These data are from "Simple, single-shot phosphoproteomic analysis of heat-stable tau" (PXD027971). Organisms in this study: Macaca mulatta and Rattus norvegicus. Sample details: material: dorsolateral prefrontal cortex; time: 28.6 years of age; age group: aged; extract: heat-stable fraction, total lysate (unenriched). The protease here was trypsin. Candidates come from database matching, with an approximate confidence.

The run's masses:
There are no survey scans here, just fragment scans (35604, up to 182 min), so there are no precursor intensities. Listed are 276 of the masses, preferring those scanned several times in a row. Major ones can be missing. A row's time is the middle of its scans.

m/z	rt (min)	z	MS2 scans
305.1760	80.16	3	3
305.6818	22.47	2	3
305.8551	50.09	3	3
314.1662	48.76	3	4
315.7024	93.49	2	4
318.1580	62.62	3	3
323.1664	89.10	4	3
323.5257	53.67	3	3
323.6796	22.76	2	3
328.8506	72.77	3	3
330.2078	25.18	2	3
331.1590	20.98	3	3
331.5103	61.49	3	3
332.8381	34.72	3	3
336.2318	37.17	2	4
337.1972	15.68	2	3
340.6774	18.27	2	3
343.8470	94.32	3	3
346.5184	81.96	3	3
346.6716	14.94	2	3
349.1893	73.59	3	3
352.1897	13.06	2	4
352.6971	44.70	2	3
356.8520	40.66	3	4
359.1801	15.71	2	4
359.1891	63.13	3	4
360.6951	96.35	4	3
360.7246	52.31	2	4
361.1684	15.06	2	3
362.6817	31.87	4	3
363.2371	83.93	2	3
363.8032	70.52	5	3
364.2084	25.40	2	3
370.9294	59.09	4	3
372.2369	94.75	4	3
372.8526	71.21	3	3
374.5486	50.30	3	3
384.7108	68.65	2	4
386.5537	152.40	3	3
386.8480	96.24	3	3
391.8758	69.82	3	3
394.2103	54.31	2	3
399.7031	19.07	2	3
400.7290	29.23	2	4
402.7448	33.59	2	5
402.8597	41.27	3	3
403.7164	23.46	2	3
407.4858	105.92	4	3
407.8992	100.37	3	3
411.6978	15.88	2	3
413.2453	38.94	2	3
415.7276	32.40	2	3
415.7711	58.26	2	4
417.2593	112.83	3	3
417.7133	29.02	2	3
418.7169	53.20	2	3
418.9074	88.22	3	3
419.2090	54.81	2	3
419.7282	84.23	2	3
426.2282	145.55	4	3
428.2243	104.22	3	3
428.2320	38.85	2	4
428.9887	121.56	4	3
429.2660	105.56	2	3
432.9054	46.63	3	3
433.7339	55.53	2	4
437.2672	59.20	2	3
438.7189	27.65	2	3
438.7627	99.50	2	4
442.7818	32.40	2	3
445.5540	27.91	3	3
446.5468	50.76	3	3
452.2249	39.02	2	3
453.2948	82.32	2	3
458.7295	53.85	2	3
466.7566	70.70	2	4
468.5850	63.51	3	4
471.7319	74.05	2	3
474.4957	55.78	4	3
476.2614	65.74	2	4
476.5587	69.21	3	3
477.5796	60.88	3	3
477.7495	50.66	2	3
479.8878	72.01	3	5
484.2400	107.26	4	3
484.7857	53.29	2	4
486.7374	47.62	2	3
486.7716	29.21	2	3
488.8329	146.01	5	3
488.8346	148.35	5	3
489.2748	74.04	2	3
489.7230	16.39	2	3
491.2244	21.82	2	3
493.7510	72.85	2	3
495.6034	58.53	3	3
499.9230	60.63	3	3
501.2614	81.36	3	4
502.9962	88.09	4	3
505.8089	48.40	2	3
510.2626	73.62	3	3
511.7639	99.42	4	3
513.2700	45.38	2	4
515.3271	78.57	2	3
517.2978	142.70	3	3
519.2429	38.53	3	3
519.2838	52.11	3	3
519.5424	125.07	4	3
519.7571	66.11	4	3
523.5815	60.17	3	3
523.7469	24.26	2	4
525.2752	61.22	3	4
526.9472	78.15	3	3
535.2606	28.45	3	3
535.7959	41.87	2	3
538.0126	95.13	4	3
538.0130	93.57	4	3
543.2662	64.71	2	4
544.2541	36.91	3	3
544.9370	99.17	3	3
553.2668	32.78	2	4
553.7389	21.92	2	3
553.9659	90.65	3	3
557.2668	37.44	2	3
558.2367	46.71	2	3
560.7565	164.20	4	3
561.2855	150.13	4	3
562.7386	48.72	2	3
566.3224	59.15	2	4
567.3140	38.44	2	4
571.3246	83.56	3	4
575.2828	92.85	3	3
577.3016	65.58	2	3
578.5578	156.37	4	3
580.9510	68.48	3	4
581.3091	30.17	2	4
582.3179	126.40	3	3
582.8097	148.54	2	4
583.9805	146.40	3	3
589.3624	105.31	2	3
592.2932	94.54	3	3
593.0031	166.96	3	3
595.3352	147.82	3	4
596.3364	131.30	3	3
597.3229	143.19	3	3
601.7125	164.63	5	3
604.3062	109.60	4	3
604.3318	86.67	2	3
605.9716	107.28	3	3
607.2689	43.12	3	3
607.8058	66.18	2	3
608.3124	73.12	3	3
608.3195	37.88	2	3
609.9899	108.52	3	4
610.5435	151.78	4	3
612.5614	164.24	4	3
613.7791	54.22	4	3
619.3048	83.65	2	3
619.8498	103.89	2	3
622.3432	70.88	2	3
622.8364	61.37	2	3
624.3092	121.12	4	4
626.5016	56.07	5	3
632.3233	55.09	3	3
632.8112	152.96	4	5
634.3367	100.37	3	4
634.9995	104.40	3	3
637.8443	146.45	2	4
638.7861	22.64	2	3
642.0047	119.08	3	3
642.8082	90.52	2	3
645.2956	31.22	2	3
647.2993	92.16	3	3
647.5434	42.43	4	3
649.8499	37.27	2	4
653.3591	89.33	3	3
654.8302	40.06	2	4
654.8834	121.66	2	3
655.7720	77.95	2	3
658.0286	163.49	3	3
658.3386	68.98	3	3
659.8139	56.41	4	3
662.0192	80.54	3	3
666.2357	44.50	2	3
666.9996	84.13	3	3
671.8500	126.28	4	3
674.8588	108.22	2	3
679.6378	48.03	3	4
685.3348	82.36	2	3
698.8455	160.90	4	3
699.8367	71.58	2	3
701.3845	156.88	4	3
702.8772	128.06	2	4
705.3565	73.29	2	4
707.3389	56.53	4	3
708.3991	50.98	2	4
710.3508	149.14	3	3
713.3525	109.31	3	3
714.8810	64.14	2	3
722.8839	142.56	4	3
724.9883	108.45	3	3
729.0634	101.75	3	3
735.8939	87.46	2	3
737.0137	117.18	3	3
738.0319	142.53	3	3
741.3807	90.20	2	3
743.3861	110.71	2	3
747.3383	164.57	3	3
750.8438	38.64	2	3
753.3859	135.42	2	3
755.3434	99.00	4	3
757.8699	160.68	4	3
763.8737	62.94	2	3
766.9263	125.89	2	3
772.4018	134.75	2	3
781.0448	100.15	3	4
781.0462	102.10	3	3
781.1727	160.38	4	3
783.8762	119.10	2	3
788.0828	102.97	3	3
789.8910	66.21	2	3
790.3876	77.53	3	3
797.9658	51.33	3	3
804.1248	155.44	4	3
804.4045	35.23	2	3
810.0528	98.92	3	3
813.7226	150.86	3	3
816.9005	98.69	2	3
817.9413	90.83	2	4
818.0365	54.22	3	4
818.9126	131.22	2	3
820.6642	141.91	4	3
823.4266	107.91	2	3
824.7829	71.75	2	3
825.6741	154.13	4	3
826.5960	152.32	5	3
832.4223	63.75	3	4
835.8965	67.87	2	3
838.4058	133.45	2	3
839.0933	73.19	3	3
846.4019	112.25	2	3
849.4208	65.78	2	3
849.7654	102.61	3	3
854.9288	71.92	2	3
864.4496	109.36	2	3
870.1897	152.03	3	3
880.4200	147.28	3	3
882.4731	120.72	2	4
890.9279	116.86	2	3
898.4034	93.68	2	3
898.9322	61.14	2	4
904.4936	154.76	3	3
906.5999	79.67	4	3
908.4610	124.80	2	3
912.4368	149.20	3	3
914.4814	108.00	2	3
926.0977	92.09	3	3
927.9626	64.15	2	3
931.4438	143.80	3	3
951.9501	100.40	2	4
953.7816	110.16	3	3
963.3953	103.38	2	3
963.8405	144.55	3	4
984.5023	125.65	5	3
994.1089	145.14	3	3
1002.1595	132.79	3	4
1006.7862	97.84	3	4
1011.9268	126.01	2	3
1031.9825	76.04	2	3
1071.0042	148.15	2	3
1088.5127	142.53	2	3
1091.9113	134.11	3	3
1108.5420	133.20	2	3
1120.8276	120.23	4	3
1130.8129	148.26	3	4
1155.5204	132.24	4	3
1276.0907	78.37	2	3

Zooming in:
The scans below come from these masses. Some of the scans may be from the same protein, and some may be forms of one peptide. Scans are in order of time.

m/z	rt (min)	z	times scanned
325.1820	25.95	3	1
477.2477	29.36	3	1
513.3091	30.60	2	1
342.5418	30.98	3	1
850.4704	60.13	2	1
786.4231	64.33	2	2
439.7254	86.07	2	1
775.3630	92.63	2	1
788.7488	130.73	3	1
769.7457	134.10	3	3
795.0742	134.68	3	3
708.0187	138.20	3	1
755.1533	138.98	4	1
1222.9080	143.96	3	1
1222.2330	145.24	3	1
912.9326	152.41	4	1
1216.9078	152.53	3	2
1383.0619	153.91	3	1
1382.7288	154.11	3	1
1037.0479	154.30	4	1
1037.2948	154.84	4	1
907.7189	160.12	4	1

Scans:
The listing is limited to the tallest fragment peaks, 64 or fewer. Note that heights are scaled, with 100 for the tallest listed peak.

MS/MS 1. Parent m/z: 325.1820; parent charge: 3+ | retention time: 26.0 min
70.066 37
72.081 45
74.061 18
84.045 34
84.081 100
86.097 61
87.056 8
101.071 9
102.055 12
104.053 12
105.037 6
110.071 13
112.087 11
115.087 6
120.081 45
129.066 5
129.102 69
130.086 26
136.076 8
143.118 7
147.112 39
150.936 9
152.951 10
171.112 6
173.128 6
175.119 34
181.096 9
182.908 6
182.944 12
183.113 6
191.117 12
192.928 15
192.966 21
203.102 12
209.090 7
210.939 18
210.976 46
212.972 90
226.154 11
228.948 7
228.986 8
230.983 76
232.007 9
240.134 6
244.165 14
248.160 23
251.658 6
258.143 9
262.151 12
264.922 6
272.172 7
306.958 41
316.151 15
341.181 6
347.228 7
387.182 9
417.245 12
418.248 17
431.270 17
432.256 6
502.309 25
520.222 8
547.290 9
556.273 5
Leading candidate: KPESNAVTK (0.99)
Protein: Microtubule-associated protein (MAP4, F7BEU8)
What each peak is:
ion	m/z
y1	147.11
y1^2	74.06
y2	248.16
y3	347.23
b2	226.15
b5	556.27
y1-18	129.10
y1-17	130.09
y5-17^2	258.14
P immonium	70.07
V immonium	72.08
E-18 immonium	84.05
K-17 immonium	84.08
N immonium	87.06
E immonium	102.06

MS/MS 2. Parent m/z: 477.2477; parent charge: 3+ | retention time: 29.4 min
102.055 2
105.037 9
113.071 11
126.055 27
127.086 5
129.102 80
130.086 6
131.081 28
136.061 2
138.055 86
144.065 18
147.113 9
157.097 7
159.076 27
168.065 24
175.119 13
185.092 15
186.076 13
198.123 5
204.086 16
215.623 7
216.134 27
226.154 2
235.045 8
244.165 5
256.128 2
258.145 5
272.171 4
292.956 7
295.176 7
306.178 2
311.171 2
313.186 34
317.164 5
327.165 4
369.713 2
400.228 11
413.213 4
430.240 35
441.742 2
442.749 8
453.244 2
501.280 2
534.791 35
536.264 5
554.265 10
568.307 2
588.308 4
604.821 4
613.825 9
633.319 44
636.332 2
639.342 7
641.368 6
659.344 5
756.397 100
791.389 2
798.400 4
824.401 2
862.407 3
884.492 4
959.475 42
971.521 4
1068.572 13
Leading candidate: ASPSKPASAPASR with O-linked sugar of composition HexNAc1 (+203.079 Da); the site is not settled (0.90)
Protein: Microtubule-associated protein (MAP4, F7BEU8)
What each peak is:
ion	m/z
y1	175.12
y4	430.24
y4^2	215.62
y5	501.28
y6	588.31
y7	659.34
y8	756.40
y9	884.49
y9^2	442.75
y10	971.52
y11	1068.57
y11^2	534.79
b2	159.08
b3	256.13
b6	568.31
b7	639.34
y4-17	413.21
b5-18	453.24
b7-18^2	311.17
a2	131.08
HexNAc fragment	138.06
HexNAc fragment	144.07
HexNAc-2H2O	168.07
HexNAc-H2O	186.08
HexNAc	204.09
Y0^2	613.83
int SP-28	157.10
int SP	185.09
int SK-18	198.12
int SK	216.13
int KP	226.15
int PSK-18	295.18
int PSK	313.19
int PASA	327.17

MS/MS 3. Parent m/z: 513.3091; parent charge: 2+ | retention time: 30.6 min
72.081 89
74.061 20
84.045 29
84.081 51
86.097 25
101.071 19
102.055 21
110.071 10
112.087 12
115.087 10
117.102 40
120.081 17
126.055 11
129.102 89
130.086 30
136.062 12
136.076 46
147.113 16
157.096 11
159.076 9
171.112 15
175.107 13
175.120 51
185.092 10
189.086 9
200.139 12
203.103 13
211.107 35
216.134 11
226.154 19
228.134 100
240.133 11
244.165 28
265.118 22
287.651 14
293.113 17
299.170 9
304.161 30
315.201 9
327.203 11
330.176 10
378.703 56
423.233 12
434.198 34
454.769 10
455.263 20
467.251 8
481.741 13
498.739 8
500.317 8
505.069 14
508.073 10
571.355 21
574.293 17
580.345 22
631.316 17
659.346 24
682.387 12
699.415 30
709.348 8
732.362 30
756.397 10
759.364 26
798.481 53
Leading candidate: VQVQAQKPK (0.99)
Protein: SRA stem-loop-interacting RNA-binding protein, mitochondrial (SLIRP, G7MYX2)
What each peak is:
ion	m/z
y1	147.11
y2	244.17
y4	500.32
y5	571.36
y6	699.42
y7	798.48
b2	228.13
b3	327.20
b4	455.26
y1-18	129.10
y1-17	130.09
y2-18	226.15
y6-17	682.39
b2-17	211.11
a2	200.14
int VQA	299.17
V immonium	72.08
Q-17 immonium	84.05
K-17 immonium	84.08
Q immonium	101.07

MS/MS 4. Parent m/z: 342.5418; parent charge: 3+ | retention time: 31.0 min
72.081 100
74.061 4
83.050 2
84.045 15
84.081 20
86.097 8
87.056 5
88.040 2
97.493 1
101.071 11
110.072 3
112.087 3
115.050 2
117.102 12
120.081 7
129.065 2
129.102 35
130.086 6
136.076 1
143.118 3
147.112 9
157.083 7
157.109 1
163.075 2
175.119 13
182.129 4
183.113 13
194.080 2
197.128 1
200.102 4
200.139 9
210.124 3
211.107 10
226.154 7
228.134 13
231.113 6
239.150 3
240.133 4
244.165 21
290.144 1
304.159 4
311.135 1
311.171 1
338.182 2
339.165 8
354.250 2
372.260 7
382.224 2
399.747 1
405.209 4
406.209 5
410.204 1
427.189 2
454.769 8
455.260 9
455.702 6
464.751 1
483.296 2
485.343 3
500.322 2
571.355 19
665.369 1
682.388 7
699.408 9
The same neutral mass as scan 3, in a different charge state and at about the same time. Shared peaks include that scan's b2, b4, y1, y2, y4, y5 and y6.
Leading candidate: VQVQAQKPK (0.99)
Protein: SRA stem-loop-interacting RNA-binding protein, mitochondrial (SLIRP, G7MYX2)
What each peak is:
ion	m/z
y1	147.11
y1^2	74.06
y2	244.17
y3	372.26
y4	500.32
y5	571.36
y6	699.41
y7^2	399.75
b2	228.13
b4	455.26
y1-18	129.10
y1-17	130.09
y2-18	226.15
y3-18	354.25
y4-17	483.30
y6-17	682.39
b2-18	210.12
b2-17	211.11
a2	200.14
int QA	200.10
V immonium	72.08
Q-17 immonium	84.05
K-17 immonium	84.08
Q immonium	101.07

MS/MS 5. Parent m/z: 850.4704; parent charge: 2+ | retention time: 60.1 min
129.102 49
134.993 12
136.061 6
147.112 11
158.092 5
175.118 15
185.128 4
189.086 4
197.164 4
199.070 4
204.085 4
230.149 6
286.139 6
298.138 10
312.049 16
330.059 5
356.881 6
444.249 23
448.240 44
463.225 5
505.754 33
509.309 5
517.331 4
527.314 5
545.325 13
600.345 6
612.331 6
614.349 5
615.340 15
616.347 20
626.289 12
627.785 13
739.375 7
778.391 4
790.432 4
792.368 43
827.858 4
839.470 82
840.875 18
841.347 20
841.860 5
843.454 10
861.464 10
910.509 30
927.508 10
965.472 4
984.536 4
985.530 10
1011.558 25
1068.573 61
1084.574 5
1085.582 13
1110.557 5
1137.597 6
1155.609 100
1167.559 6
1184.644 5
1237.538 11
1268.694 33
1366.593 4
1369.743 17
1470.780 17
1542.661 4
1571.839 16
Leading candidate: KTTTLSGTAPAAGVAPTR (0.99)
Protein: Microtubule-associated protein (MAP4, F7BEU8)
What each peak is:
ion	m/z
y1	175.12
y4	444.25
y6	600.35
y9	839.47
y10	910.51
y11	1011.56
y12	1068.57
y13	1155.61
y14	1268.69
y15	1369.74
y16	1470.78
y17	1571.84
b2	230.15
b5	545.33
b8	790.43
b9	861.46
y1-17	158.09
y13-18	1137.60
b5-18	527.31
b6-18	614.35
b6-17	615.34
b9-18	843.45
a5	517.33

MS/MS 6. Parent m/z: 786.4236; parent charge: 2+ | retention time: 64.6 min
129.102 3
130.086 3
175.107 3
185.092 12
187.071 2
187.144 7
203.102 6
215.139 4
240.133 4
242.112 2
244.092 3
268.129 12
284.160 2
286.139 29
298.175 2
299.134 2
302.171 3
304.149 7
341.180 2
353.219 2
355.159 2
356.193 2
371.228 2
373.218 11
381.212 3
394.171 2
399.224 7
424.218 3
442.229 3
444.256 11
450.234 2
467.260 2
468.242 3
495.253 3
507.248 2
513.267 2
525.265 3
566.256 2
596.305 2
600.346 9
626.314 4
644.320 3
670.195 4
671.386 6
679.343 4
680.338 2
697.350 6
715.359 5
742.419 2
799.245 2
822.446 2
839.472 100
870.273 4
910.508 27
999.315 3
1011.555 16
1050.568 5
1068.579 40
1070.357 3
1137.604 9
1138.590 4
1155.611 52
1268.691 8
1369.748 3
Relative to scan 5, this peptide measures about 128.09 Da lighter. The peaks in common include scan 5's y6, y9, y10, y11, y12, y13, y14 and y15.
Leading candidate: TTTLSGTAPAAGVAPTR (0.99)
Protein: Microtubule-associated protein (MAP4, F7BEU8)
What each peak is:
ion	m/z
y3	373.22
y4	444.26
y6	600.35
y7	671.39
y8	742.42
y9	839.47
y10	910.51
y11	1011.56
y12	1068.58
y13	1155.61
y14	1268.69
y15	1369.75
b2	203.10
b3	304.15
y3-17	356.19
y9-17	822.45
y12-18	1050.57
y13-18	1137.60
y13-17	1138.59
b2-18	185.09
b3-18	286.14
b4-18	399.22
b7-18	644.32
b8-18	715.36
a2	175.11
int TL-28	187.14
int TL	215.14
int APA	240.13
int TLS-18	284.16
int TLS	302.17
int TAPA	341.18
int PAAGVA	467.26

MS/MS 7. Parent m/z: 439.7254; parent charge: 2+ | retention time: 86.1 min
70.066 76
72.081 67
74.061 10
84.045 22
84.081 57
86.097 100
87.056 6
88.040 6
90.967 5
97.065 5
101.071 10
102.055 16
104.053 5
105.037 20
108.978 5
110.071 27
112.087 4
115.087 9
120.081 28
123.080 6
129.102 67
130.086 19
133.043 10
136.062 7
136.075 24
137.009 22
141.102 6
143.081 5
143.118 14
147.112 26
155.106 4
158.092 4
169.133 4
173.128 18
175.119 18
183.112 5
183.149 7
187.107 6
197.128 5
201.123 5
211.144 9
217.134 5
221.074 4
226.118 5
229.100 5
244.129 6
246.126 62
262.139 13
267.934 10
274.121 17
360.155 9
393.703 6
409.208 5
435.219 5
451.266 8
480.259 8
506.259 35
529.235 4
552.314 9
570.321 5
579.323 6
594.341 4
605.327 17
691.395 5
Leading candidate: C[Carbamidomethyl]IVPFDK (0.99)
Protein: SRA stem-loop-interacting RNA-binding protein, mitochondrial (SLIRP, G7MYX2)
What each peak is:
ion	m/z
y1	147.11
y2	262.14
y3	409.21
y4	506.26
y5	605.33
b2	274.12
y1-18	129.10
y1-17	130.09
y2-18	244.13
a1	133.04
a2	246.13
int VP-28	169.13
int VP	197.13
int PFD	360.16
P immonium	70.07
V immonium	72.08
K-17 immonium	84.08
L/I immonium	86.10
D immonium	88.04
F immonium	120.08

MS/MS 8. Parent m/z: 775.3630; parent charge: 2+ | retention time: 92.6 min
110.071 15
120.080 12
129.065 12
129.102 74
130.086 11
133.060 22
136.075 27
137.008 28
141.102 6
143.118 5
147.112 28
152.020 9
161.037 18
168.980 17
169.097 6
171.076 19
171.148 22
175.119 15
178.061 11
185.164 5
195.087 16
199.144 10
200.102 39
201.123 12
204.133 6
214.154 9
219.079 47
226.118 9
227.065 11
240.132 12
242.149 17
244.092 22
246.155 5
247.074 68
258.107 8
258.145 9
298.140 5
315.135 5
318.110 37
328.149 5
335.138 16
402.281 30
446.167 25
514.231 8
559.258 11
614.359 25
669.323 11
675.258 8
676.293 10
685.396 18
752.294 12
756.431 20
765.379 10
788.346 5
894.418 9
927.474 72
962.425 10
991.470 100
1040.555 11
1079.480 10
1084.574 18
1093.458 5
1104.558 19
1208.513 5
Leading candidate: DMAQLPETEM[Oxidation]ALGK (0.99)
Protein: Microtubule-associated protein (MAP4, F7BEU8)
What each peak is:
ion	m/z
y1	147.11
y2	204.13
y7	765.38
y8	894.42
y9	991.47
y10	1104.56
b2	247.07
b3	318.11
b4	446.17
b5	559.26
y1-18	129.10
y1-17	130.09
y9-64	927.47
y10-64	1040.56
a2	219.08
int ALG	242.15
int PET	328.15
int PETEM[Oxidation]A	675.26

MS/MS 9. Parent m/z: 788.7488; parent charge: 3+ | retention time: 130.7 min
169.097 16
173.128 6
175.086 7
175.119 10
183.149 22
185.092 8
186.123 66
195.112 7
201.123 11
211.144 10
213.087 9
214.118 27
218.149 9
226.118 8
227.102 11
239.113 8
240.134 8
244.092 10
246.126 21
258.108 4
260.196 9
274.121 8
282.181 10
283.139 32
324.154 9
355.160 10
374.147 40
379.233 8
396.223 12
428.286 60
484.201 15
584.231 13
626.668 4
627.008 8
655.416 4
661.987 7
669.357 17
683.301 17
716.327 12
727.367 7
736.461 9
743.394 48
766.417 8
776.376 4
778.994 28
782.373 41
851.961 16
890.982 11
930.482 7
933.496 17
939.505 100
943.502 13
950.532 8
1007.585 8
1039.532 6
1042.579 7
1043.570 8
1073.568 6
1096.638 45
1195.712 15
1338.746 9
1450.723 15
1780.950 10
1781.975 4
Leading candidate: NVC[Carbamidomethyl]LPPEMEVVPTKDQVPALK (0.90)
Protein: Microtubule-associated protein (MAP4, F7BEU8)
What each peak is:
ion	m/z
y2	260.20
y4	428.29
y6	655.42
y10	1096.64
y11	1195.71
y16	1780.95
y16^2	890.98
y17^2	939.51
b2	214.12
b3	374.15
a2	186.12
int PAL	282.18
int PPE	324.15
int QVPA	396.22
int PTKDQV	669.36

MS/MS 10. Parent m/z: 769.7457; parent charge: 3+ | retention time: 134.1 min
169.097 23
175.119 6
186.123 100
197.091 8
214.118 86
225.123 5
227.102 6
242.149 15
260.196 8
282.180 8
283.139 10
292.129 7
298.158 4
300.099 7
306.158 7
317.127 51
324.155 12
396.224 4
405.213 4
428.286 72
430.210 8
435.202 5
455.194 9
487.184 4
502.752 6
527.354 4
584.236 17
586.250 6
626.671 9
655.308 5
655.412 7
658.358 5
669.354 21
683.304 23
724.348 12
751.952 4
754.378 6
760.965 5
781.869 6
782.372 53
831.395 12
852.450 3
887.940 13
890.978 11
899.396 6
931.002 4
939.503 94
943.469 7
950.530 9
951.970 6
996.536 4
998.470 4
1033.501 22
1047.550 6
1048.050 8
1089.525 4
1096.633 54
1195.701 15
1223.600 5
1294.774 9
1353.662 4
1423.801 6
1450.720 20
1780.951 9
Against scan 9, the neutral mass is about 57.01 Da lighter. Shared peaks include that scan's y2, y4, y6, y10, y11, y16, y16^2 and y17^2.
Leading candidate: NVCLPPEMEVVPTKDQVPALK (0.99)
Protein: Microtubule-associated protein (MAP4, F7BEU8)
What each peak is:
ion	m/z
y2	260.20
y4	428.29
y5	527.35
y6	655.41
y10	1096.63
y11	1195.70
y12	1294.77
y13	1423.80
y16	1780.95
y16^2	890.98
y17^2	939.50
y19^2	1047.55
b2	214.12
b3	317.13
b4	430.21
b2-17	197.09
b3-17	300.10
a2	186.12
int PA	169.10
int PE	227.10
int PAL	282.18
int PPE	324.16
int QVPA	396.22
int PPEM	455.19
int PEME	487.18
int PPEME	584.24
int PEMEV	586.25
int PTKDQV	669.35
int PPEMEV	683.30
y19^2 M+1	1048.05

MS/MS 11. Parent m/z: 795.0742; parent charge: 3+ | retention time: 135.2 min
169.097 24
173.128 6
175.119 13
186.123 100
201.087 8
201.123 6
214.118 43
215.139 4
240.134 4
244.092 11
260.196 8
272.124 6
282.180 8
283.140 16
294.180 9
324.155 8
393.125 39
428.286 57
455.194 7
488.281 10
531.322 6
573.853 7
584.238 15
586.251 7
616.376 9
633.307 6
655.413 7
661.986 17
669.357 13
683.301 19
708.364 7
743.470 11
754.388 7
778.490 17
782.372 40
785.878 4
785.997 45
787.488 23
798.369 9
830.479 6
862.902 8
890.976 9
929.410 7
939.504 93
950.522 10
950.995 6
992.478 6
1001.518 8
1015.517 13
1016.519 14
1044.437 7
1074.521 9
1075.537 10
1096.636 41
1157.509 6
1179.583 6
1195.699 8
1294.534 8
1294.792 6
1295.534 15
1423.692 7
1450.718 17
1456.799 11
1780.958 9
Leading candidate: NVC[Carbamidomethyl]LP[Oxidation]PEMEVVPTKDQVPALK at M+3 (0.60); NVC[Carbamidomethyl]LPPEM[Oxidation]EVVPTKDQVPALK at M+3 (0.05)
Protein: Microtubule-associated protein (MAP4, F7BEU8), if the peptide is right
What each peak is, taking the likeliest candidate:
ion	m/z
y2	260.20
y4	428.29
y6	655.41
y10	1096.64
y11	1195.70
y16	1780.96
y16^2	890.98
b2	214.12
y19-17^2	1075.54
a2	186.12
int PAL	282.18
int PEMEV	586.25
int PTKDQV	669.36

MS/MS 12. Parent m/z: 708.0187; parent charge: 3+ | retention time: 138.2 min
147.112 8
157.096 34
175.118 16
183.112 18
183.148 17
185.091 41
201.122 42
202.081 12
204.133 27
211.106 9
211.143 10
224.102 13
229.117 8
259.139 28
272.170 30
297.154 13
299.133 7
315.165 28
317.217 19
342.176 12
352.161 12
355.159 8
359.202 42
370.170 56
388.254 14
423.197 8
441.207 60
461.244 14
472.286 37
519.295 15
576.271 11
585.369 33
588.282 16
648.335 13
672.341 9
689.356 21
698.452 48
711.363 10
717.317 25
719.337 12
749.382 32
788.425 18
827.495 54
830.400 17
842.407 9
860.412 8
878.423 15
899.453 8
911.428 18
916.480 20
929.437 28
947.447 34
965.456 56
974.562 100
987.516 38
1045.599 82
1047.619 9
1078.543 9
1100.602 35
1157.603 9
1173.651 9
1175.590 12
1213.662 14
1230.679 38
Leading candidate: EVGSLKDMSPLSETEMALGK (0.99)
Protein: Microtubule-associated protein (MAP4, F7BEU8)
What each peak is:
ion	m/z
y1	147.11
y2	204.13
y3	317.22
y4	388.25
y5	519.30
y6	648.34
y7	749.38
y8	878.42
y9	965.46
y10	1078.54
y11	1175.59
b2	229.12
b8	860.41
b9	947.45
b2-18	211.11
b4-18	355.16
b7-18	711.36
b8-18	842.41
b9-18	929.44
a2	201.12
Looks chimeric with: NSILAQVLDQSAR (2+), giving y1 175.12, b2 202.08, b3 315.17, y4 461.24, y5 576.27, y6 689.36, y7 788.43, y8 916.48, y9 987.52, y10 1100.60

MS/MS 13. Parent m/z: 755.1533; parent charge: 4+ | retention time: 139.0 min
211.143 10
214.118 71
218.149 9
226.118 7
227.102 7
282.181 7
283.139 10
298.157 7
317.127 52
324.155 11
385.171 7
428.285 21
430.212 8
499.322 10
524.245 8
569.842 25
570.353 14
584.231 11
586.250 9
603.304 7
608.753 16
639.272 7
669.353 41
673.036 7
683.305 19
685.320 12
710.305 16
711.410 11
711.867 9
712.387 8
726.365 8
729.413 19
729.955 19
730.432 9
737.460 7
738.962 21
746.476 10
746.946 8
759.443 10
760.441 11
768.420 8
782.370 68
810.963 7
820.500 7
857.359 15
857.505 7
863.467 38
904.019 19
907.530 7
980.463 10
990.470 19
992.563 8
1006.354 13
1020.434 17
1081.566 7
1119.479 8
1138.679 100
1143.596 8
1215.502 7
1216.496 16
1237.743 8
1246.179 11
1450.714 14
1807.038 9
Compared with scan 10, this peptide measures about 710.37 Da heavier. Shared peaks include scan 10's b2, b3 and b4. Moved by the same mass, divided by the ion's charge: that scan's y4 to 1138.68 (y11 here), y5 to 1237.74 (y12 here), y10 to 1807.04 (y17 here), y16^2 to 1246.18 (y23^2 here).
Leading candidate: NVCLPPEMEVVPTKDQVPALKTEAPLAK (0.90)
Protein: Microtubule-associated protein (MAP4, F7BEU8)
What each peak is:
ion	m/z
y2	218.15
y4	428.29
y5	499.32
y7	729.41
y8	857.51
y11	1138.68
y11^2	569.84
y12	1237.74
y17	1807.04
y17^2	904.02
y23^2	1246.18
y24^3	863.47
b2	214.12
b3	317.13
b4	430.21
y7-17	712.39
int LP	211.14
int PE	227.10
int PAL	282.18
int PPE	324.16
int PEMEV	586.25
int PTKDQV	669.35
int PPEMEV	683.31
int PEMEVV	685.32

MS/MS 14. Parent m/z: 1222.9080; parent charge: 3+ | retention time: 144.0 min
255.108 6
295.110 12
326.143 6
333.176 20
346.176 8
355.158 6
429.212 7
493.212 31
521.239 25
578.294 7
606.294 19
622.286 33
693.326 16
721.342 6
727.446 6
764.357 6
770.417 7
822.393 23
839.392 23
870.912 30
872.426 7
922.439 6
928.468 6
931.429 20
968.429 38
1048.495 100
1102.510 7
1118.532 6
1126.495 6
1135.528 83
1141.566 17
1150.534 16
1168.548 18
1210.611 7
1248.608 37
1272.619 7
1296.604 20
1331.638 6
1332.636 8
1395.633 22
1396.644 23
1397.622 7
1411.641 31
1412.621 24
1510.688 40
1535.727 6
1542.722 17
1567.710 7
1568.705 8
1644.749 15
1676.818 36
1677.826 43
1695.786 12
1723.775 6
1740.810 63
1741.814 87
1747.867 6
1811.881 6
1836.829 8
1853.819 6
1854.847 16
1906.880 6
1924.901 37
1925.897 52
Leading candidate: GISEDSHLESLQDVGQSAAPTFM[Oxidation]ISPETVTGMGEK at M+2 (0.98)
Protein: Microtubule-associated protein (MAP4, F7BEU8)
What each peak is:
ion	m/z
y3	333.18
y5	521.24
y6	622.29
y7	721.34
y8	822.39
y10	1048.50
y11	1135.53
y12	1248.61
y13	1395.63
y14	1542.72
y16	1740.81
y16^2	870.91
y17	1811.88
b8	839.39
b9	968.43
b11	1168.55
b12	1296.60
b13	1411.64
b14	1510.69
b15	1567.71
b16	1695.79
b18	1853.82
b19	1924.90
y16-64	1676.82
y16-17	1723.78
y22-18^2	1118.53
b11-18	1150.53
b18-17	1836.83
b19-18	1906.88
int FM[Oxidation]	295.11
int PTF	346.18
int PTFM[Oxidation]	493.21
int PTFM[Oxidation]I	606.29
int PTFM[Oxidation]IS	693.33
y13 M+1	1396.64
b15 M+1	1568.71
y16-64 M+1	1677.83
y16 M+1	1741.81
b19 M+1	1925.90

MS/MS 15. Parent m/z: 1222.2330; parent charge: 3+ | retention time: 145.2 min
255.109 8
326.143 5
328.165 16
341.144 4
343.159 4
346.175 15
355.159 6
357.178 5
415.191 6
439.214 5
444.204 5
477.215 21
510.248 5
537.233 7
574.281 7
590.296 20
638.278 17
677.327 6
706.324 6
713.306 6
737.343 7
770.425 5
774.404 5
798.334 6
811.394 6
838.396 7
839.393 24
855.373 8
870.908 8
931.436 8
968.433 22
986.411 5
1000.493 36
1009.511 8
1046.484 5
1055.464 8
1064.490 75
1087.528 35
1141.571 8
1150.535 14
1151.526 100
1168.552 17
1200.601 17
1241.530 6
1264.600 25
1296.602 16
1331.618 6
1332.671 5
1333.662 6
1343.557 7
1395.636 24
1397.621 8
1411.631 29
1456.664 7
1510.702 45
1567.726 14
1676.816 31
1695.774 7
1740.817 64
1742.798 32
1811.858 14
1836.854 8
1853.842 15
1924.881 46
Leading candidate: GISEDSHLESLQDVGQSAAPTFMISPETVTGM[Oxidation]GEK (0.99)
Protein: Microtubule-associated protein (MAP4, F7BEU8)
What each peak is:
ion	m/z
y5	537.23
y6	638.28
y7	737.34
y8	838.40
y10	1064.49
y11	1151.53
y12	1264.60
y13	1395.64
y16	1740.82
y16^2	870.91
y17	1811.86
b8	839.39
b9	968.43
b10	1055.46
b11	1168.55
b12	1296.60
b13	1411.63
b13^2	706.32
b14	1510.70
b15	1567.73
b16	1695.77
b18	1853.84
b19	1924.88
y6-64	574.28
y10-64	1000.49
y10-18	1046.48
y11-64	1087.53
y12-64	1200.60
y16-64	1676.82
b11-18	1150.54
b18-17	1836.85
a8	811.39
int PTF-18	328.17
int QDV	343.16
int PTF	346.18
int LQD	357.18
int PTFM	477.22
int PTFMI	590.30
int PTFMIS	677.33

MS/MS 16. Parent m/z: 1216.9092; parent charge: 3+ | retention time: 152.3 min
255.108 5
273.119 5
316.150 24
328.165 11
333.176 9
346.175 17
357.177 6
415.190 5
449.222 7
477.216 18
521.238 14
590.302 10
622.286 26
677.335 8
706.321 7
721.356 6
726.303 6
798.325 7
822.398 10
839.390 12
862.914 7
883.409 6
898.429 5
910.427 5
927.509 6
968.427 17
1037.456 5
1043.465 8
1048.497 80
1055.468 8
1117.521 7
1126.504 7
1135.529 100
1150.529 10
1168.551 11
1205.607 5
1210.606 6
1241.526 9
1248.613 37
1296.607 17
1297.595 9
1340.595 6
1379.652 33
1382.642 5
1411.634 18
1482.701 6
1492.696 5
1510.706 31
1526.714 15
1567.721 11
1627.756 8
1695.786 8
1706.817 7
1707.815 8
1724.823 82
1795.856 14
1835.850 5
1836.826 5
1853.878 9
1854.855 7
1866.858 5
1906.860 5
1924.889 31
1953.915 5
Relative to scan 15, the neutral mass is about 15.97 Da lighter. The peaks in common include scan 15's b11, b12, b13, b13^2, b14, b15, b16 and b19. Shifted by that mass: that scan's y7 to 721.36, y10 to 1048.50, y12 to 1248.61, y13 to 1379.65, y16 to 1724.82.
Leading candidate: GISEDSHLESLQDVGQSAAPTFMISPETVTGMGEK (0.99)
Protein: Microtubule-associated protein (MAP4, F7BEU8)
What each peak is:
ion	m/z
y3	333.18
y5	521.24
y6	622.29
y7	721.36
y8	822.40
y10	1048.50
y11	1135.53
y12	1248.61
y13	1379.65
y14	1526.71
y15	1627.76
y16	1724.82
y16^2	862.91
y17	1795.86
y17^2	898.43
y19	1953.92
b7	726.30
b8	839.39
b9	968.43
b10	1055.47
b11	1168.55
b12	1296.61
b13	1411.63
b13^2	706.32
b14	1510.71
b15	1567.72
b16	1695.79
b19	1924.89
y3-17	316.15
y11-18	1117.52
y16-18	1706.82
b10-18	1037.46
b11-18	1150.53
b14-18	1492.70
b18-18	1835.85
b18-17	1836.83
b19-18	1906.86
a14	1482.70
int GQS-18	255.11
int GQS	273.12
int PTF-18	328.17
int PTF	346.18
int LQD	357.18
int PTFM	477.22
int PTFMI	590.30
int PTFMIS	677.34
y16-18 M+1	1707.82

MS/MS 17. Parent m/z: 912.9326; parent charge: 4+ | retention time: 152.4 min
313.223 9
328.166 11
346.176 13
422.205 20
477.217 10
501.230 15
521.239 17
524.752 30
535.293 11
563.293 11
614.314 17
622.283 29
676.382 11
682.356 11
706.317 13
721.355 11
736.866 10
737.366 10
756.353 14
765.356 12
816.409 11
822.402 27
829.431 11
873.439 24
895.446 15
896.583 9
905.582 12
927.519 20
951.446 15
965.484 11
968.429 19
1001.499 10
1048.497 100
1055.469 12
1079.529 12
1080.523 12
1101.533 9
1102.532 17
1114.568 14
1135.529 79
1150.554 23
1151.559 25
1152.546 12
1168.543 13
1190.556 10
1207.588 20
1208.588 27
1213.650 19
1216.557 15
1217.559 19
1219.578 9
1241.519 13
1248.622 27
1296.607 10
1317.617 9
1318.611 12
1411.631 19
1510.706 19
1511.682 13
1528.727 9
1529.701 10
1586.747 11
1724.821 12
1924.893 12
The same neutral mass as scan 16, at another charge and at about the same time. Recurring here: scan 16's y5, y6, y7, y8, y10, y11, y12 and y16.
Leading candidate: GISEDSHLESLQDVGQSAAPTFMISPETVTGMGEK (0.90)
Protein: Microtubule-associated protein (MAP4, F7BEU8)
What each peak is:
ion	m/z
y5	521.24
y6	622.28
y7	721.36
y8	822.40
y9	951.45
y10	1048.50
y10^2	524.75
y11	1135.53
y12	1248.62
y16	1724.82
b9	968.43
b10	1055.47
b11	1168.54
b12	1296.61
b13	1411.63
b13^2	706.32
b14	1510.71
b19	1924.89
int PTF-18	328.17
int PTF	346.18
int PTFM	477.22

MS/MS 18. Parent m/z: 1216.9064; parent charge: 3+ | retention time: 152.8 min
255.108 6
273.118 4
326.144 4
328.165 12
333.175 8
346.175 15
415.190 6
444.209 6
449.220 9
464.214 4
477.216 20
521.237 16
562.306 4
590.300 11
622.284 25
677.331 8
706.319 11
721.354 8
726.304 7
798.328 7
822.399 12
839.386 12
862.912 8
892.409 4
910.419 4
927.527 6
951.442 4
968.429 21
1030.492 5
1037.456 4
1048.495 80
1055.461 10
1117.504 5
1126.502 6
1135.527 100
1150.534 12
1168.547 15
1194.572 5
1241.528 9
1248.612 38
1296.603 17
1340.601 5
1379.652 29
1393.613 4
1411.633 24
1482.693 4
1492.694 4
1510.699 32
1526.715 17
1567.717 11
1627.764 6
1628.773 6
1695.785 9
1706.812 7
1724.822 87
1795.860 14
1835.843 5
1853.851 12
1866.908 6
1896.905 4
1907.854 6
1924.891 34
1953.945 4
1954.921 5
Same neutral mass as scan 17, in a different charge state and at about the same time. Shared peaks include scan 17's y6, y7, y8, y9, y10, y11, y12 and y16.
Leading candidate: GISEDSHLESLQDVGQSAAPTFMISPETVTGMGEK (0.99)
Protein: Microtubule-associated protein (MAP4, F7BEU8)
What each peak is:
ion	m/z
y3	333.18
y4	464.21
y5	521.24
y6	622.28
y7	721.35
y8	822.40
y9	951.44
y10	1048.50
y11	1135.53
y12	1248.61
y13	1379.65
y14	1526.72
y15	1627.76
y16	1724.82
y16^2	862.91
y17	1795.86
y18	1866.91
b7	726.30
b8	839.39
b9	968.43
b10	1055.46
b11	1168.55
b12	1296.60
b13	1411.63
b13^2	706.32
b14	1510.70
b15	1567.72
b16	1695.79
b18	1853.85
b19	1924.89
y10-18	1030.49
y16-18	1706.81
b10-18	1037.46
b11-18	1150.53
b13-18	1393.61
b14-18	1492.69
b18-18	1835.84
b19-17	1907.85
int GQS-18	255.11
int GQS	273.12
int PTF-18	328.17
int PTF	346.18
int SLQD	444.21
int PTFM	477.22
int PTFMI	590.30
int PTFMIS	677.33
y15 M+1	1628.77

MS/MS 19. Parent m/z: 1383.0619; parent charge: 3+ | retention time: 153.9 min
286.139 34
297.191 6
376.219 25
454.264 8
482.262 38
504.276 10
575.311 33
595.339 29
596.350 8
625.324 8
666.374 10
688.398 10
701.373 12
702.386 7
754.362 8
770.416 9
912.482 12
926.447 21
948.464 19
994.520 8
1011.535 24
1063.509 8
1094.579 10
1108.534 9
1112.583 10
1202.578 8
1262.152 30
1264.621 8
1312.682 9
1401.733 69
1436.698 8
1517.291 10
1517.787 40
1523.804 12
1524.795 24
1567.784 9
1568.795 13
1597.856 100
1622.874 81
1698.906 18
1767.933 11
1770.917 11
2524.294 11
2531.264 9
Leading candidate: DGILTLANNVTPAKDVPPLSETEATPVPIKDMEIAQTQK at M+2 (0.90)
Protein: Microtubule-associated protein (MAP4, F7BEU8)
What each peak is:
ion	m/z
y3	376.22
y4	504.28
y5	575.31
y6	688.40
y9	1063.51
y12	1401.73
y12^2	701.37
y14	1597.86
y15	1698.91
y23^2	1262.15
y28^2	1517.29
b3	286.14
b9	912.48
b11	1112.58
b15	1523.80
b16	1622.87
b5-18	482.26
b6-18	595.34
b7-18	666.37
b10-17	994.52
b11-18	1094.58
b25-17	2531.26
int PAK	297.19
int PIKD	454.26
y28^2 M+1	1517.79
b15 M+1	1524.80

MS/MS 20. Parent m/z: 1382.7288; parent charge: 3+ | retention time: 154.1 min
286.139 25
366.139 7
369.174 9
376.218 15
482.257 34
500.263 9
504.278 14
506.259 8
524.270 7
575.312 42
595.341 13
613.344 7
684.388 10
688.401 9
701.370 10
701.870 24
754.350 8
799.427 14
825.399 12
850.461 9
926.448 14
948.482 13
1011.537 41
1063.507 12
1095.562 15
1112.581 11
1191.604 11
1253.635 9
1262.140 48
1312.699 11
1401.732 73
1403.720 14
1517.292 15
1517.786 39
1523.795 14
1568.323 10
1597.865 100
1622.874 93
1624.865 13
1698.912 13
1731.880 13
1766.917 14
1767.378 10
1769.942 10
Leading candidate: DGILTLANNVTPAKDVPPLSETEATPVPIKDMEIAQTQK at M+1 (0.99)
Protein: Microtubule-associated protein (MAP4, F7BEU8)
What each peak is:
ion	m/z
y3	376.22
y4	504.28
y5	575.31
y6	688.40
y8	948.48
y9	1063.51
y10	1191.60
y12	1401.73
y12^2	701.37
y14	1597.87
y14^2	799.43
y15	1698.91
y16	1769.94
y23^2	1262.14
y28^2	1517.29
y33^2	1766.92
b3	286.14
b5	500.26
b6	613.34
b7	684.39
b10	1011.54
b11	1112.58
b15	1523.80
b16	1622.87
y23-17^2	1253.64
b5-18	482.26
b6-18	595.34
b11-17	1095.56
int PPLSE	524.27
y12^2 M+1	701.87
y28^2 M+1	1517.79

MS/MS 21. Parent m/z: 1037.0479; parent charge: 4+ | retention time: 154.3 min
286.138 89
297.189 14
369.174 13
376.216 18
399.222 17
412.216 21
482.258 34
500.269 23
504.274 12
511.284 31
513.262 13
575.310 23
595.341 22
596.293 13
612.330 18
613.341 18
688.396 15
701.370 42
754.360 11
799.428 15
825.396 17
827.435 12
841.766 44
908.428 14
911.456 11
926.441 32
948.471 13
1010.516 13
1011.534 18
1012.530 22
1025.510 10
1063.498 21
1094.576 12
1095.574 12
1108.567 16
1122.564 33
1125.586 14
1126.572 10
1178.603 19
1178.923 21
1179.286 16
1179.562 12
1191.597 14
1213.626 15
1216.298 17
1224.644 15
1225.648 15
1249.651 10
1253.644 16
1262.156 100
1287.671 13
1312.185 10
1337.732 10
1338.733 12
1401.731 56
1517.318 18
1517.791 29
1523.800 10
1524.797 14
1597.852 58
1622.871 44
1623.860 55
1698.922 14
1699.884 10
Leading candidate: DGILTLANNVTPAKDVPPLSETEATPVPIKDMEIAQTQK (0.99)
Protein: Microtubule-associated protein (MAP4, F7BEU8)
What each peak is:
ion	m/z
y3	376.22
y4	504.27
y5	575.31
y6	688.40
y8	948.47
y9	1063.50
y10	1191.60
y10^2	596.29
y12	1401.73
y12^2	701.37
y14	1597.85
y14^2	799.43
y15	1698.92
y20^2	1108.57
y22^2	1213.63
y23^2	1262.16
y23^3	841.77
y35^3	1249.65
b3	286.14
b4	399.22
b5	500.27
b6	613.34
b10	1011.53
b15	1523.80
b16	1622.87
y11-17	1287.67
y23-17^2	1253.64
b5-18	482.26
b6-18	595.34
b11-18	1094.58
b11-17	1095.57
int PAK	297.19
int NVTP	412.22
int PAKDV	511.28
b10 M+1	1012.53
b15 M+1	1524.80
b16 M+1	1623.86

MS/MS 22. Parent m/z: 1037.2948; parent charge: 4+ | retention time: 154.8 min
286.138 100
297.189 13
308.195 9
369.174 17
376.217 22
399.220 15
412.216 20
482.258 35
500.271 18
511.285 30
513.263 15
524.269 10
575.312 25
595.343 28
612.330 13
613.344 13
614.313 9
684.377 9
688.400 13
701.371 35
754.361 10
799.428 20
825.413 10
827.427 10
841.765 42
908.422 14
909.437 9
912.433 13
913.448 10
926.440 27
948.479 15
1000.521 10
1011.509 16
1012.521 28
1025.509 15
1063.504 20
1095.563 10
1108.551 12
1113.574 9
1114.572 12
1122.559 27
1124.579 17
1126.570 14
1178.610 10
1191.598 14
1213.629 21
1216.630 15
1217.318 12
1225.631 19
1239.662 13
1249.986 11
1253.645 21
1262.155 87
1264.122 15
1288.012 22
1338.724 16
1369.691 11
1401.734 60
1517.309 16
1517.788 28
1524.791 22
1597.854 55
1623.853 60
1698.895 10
Against scan 21, the neutral mass is about 0.99 Da heavier. Shared peaks include that scan's y12^2, y14, y14^2, y15, y20^2, y22^2, y23^2 and y23^3. Moved by the same mass, divided by the ion's charge: that scan's b10 to 1012.52, b15 to 1524.79, b16 to 1623.85, y35^3 to 1249.99.
Leading candidate: DGILTLANN[Deamidated]VTPAKDVPPLSETEATPVPIKDMEIAQTQK (0.85); DGILTLAN[Deamidated]NVTPAKDVPPLSETEATPVPIKDMEIAQTQK (0.10)
Protein: Microtubule-associated protein (MAP4, F7BEU8)
What each peak is, taking the likeliest candidate:
ion	m/z
y3	376.22
y5	575.31
y6	688.40
y8	948.48
y9	1063.50
y10	1191.60
y12	1401.73
y12^2	701.37
y14	1597.85
y14^2	799.43
y15	1698.90
y18^2	1000.52
y20^2	1108.55
y22^2	1213.63
y23^2	1262.16
y23^3	841.77
y28^2	1517.31
y33^3	1178.61
y35^3	1249.99
b3	286.14
b4	399.22
b5	500.27
b6	613.34
b9	913.45
b10	1012.52
b11	1113.57
b15	1524.79
b16	1623.85
b22^2	1124.58
y23-17^2	1253.65
b5-18	482.26
b6-18	595.34
b11-18	1095.56
int PAK	297.19
int PPL	308.20
int PAKD	412.22
int PAKDV	511.29
int PPLSE	524.27
b11 M+1	1114.57

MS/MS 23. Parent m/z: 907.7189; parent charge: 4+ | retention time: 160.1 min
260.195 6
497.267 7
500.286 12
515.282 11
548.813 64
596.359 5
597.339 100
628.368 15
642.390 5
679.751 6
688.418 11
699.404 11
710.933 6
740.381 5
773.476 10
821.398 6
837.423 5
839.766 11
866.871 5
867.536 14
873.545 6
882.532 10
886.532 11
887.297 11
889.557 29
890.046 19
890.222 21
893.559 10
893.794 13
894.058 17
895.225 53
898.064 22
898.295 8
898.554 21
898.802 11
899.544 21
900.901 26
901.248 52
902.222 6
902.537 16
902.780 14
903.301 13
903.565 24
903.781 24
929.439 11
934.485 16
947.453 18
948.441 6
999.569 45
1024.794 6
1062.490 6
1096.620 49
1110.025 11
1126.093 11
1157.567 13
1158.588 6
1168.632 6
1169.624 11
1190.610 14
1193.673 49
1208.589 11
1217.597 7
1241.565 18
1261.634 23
Leading candidate: EVGSLKDMSPLSETEMALGKDLTPPPETEVALIK at M+2 (0.90)
Protein: Microtubule-associated protein (MAP4, F7BEU8)
What each peak is:
ion	m/z
y2	260.20
y7	773.48
y9	999.57
y9^2	500.29
y10	1096.62
y10^2	548.81
y11	1193.67
y11^2	597.34
y25^3	893.79
b9	947.45
b11	1157.57
b21^2	1110.03
b9-18	929.44
b23-17^2	1208.59

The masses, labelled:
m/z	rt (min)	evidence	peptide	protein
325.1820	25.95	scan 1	KPESNAVTK	MAP4
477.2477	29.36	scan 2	ASPSKPASAPASR and O-linked sugar of composition HexNAc1 (+203.079 Da), position not fixed by the fragments	MAP4
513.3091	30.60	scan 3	VQVQAQKPK	SLIRP
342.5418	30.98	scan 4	VQVQAQKPK	SLIRP
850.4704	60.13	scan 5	KTTTLSGTAPAAGVAPTR	MAP4
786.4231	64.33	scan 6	TTTLSGTAPAAGVAPTR	MAP4
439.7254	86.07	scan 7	C[Carbamidomethyl]IVPFDK	SLIRP
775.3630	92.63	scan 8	DMAQLPETEM[Oxidation]ALGK	MAP4
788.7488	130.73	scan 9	NVC[Carbamidomethyl]LPPEMEVVPTKDQVPALK	MAP4
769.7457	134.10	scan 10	NVCLPPEMEVVPTKDQVPALK	MAP4
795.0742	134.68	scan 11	NVC[Carbamidomethyl]LP[Oxidation]PEMEVVPTKDQVPALK at M+3 (uncertain)	MAP4, if the peptide is right
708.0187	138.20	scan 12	EVGSLKDMSPLSETEMALGK	MAP4
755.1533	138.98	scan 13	NVCLPPEMEVVPTKDQVPALKTEAPLAK	MAP4
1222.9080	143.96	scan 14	GISEDSHLESLQDVGQSAAPTFM[Oxidation]ISPETVTGMGEK at M+2	MAP4
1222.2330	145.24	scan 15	GISEDSHLESLQDVGQSAAPTFMISPETVTGM[Oxidation]GEK	MAP4
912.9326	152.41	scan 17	GISEDSHLESLQDVGQSAAPTFMISPETVTGMGEK	MAP4
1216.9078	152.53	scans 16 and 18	GISEDSHLESLQDVGQSAAPTFMISPETVTGMGEK	MAP4
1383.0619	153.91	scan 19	DGILTLANNVTPAKDVPPLSETEATPVPIKDMEIAQTQK at M+2	MAP4
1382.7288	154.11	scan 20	DGILTLANNVTPAKDVPPLSETEATPVPIKDMEIAQTQK at M+1	MAP4
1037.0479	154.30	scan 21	DGILTLANNVTPAKDVPPLSETEATPVPIKDMEIAQTQK	MAP4
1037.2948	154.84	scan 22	DGILTLANN[Deamidated]VTPAKDVPPLSETEATPVPIKDMEIAQTQK (site uncertain)	MAP4
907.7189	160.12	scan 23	EVGSLKDMSPLSETEMALGKDLTPPPETEVALIK at M+2	MAP4

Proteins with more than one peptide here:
- Scans 1, 2, 5, 6, 8, 9, 10, 12, 13, 14, 15, 16, 17, 18, 19, 20, 21, 22 and 23: 11 peptides of Microtubule-associated protein (MAP4, F7BEU8). These scans cover residues 460-473, 482-617, 1914-1926, 1999-2016 and 2096-2104 of its 2279 residues. Scan 11 may belong here too.
- Scans 3, 4 and 7: 2 peptides of SRA stem-loop-interacting RNA-binding protein, mitochondrial (SLIRP, G7MYX2). These scans cover residues 48-54 and 89-97 of its 109 residues.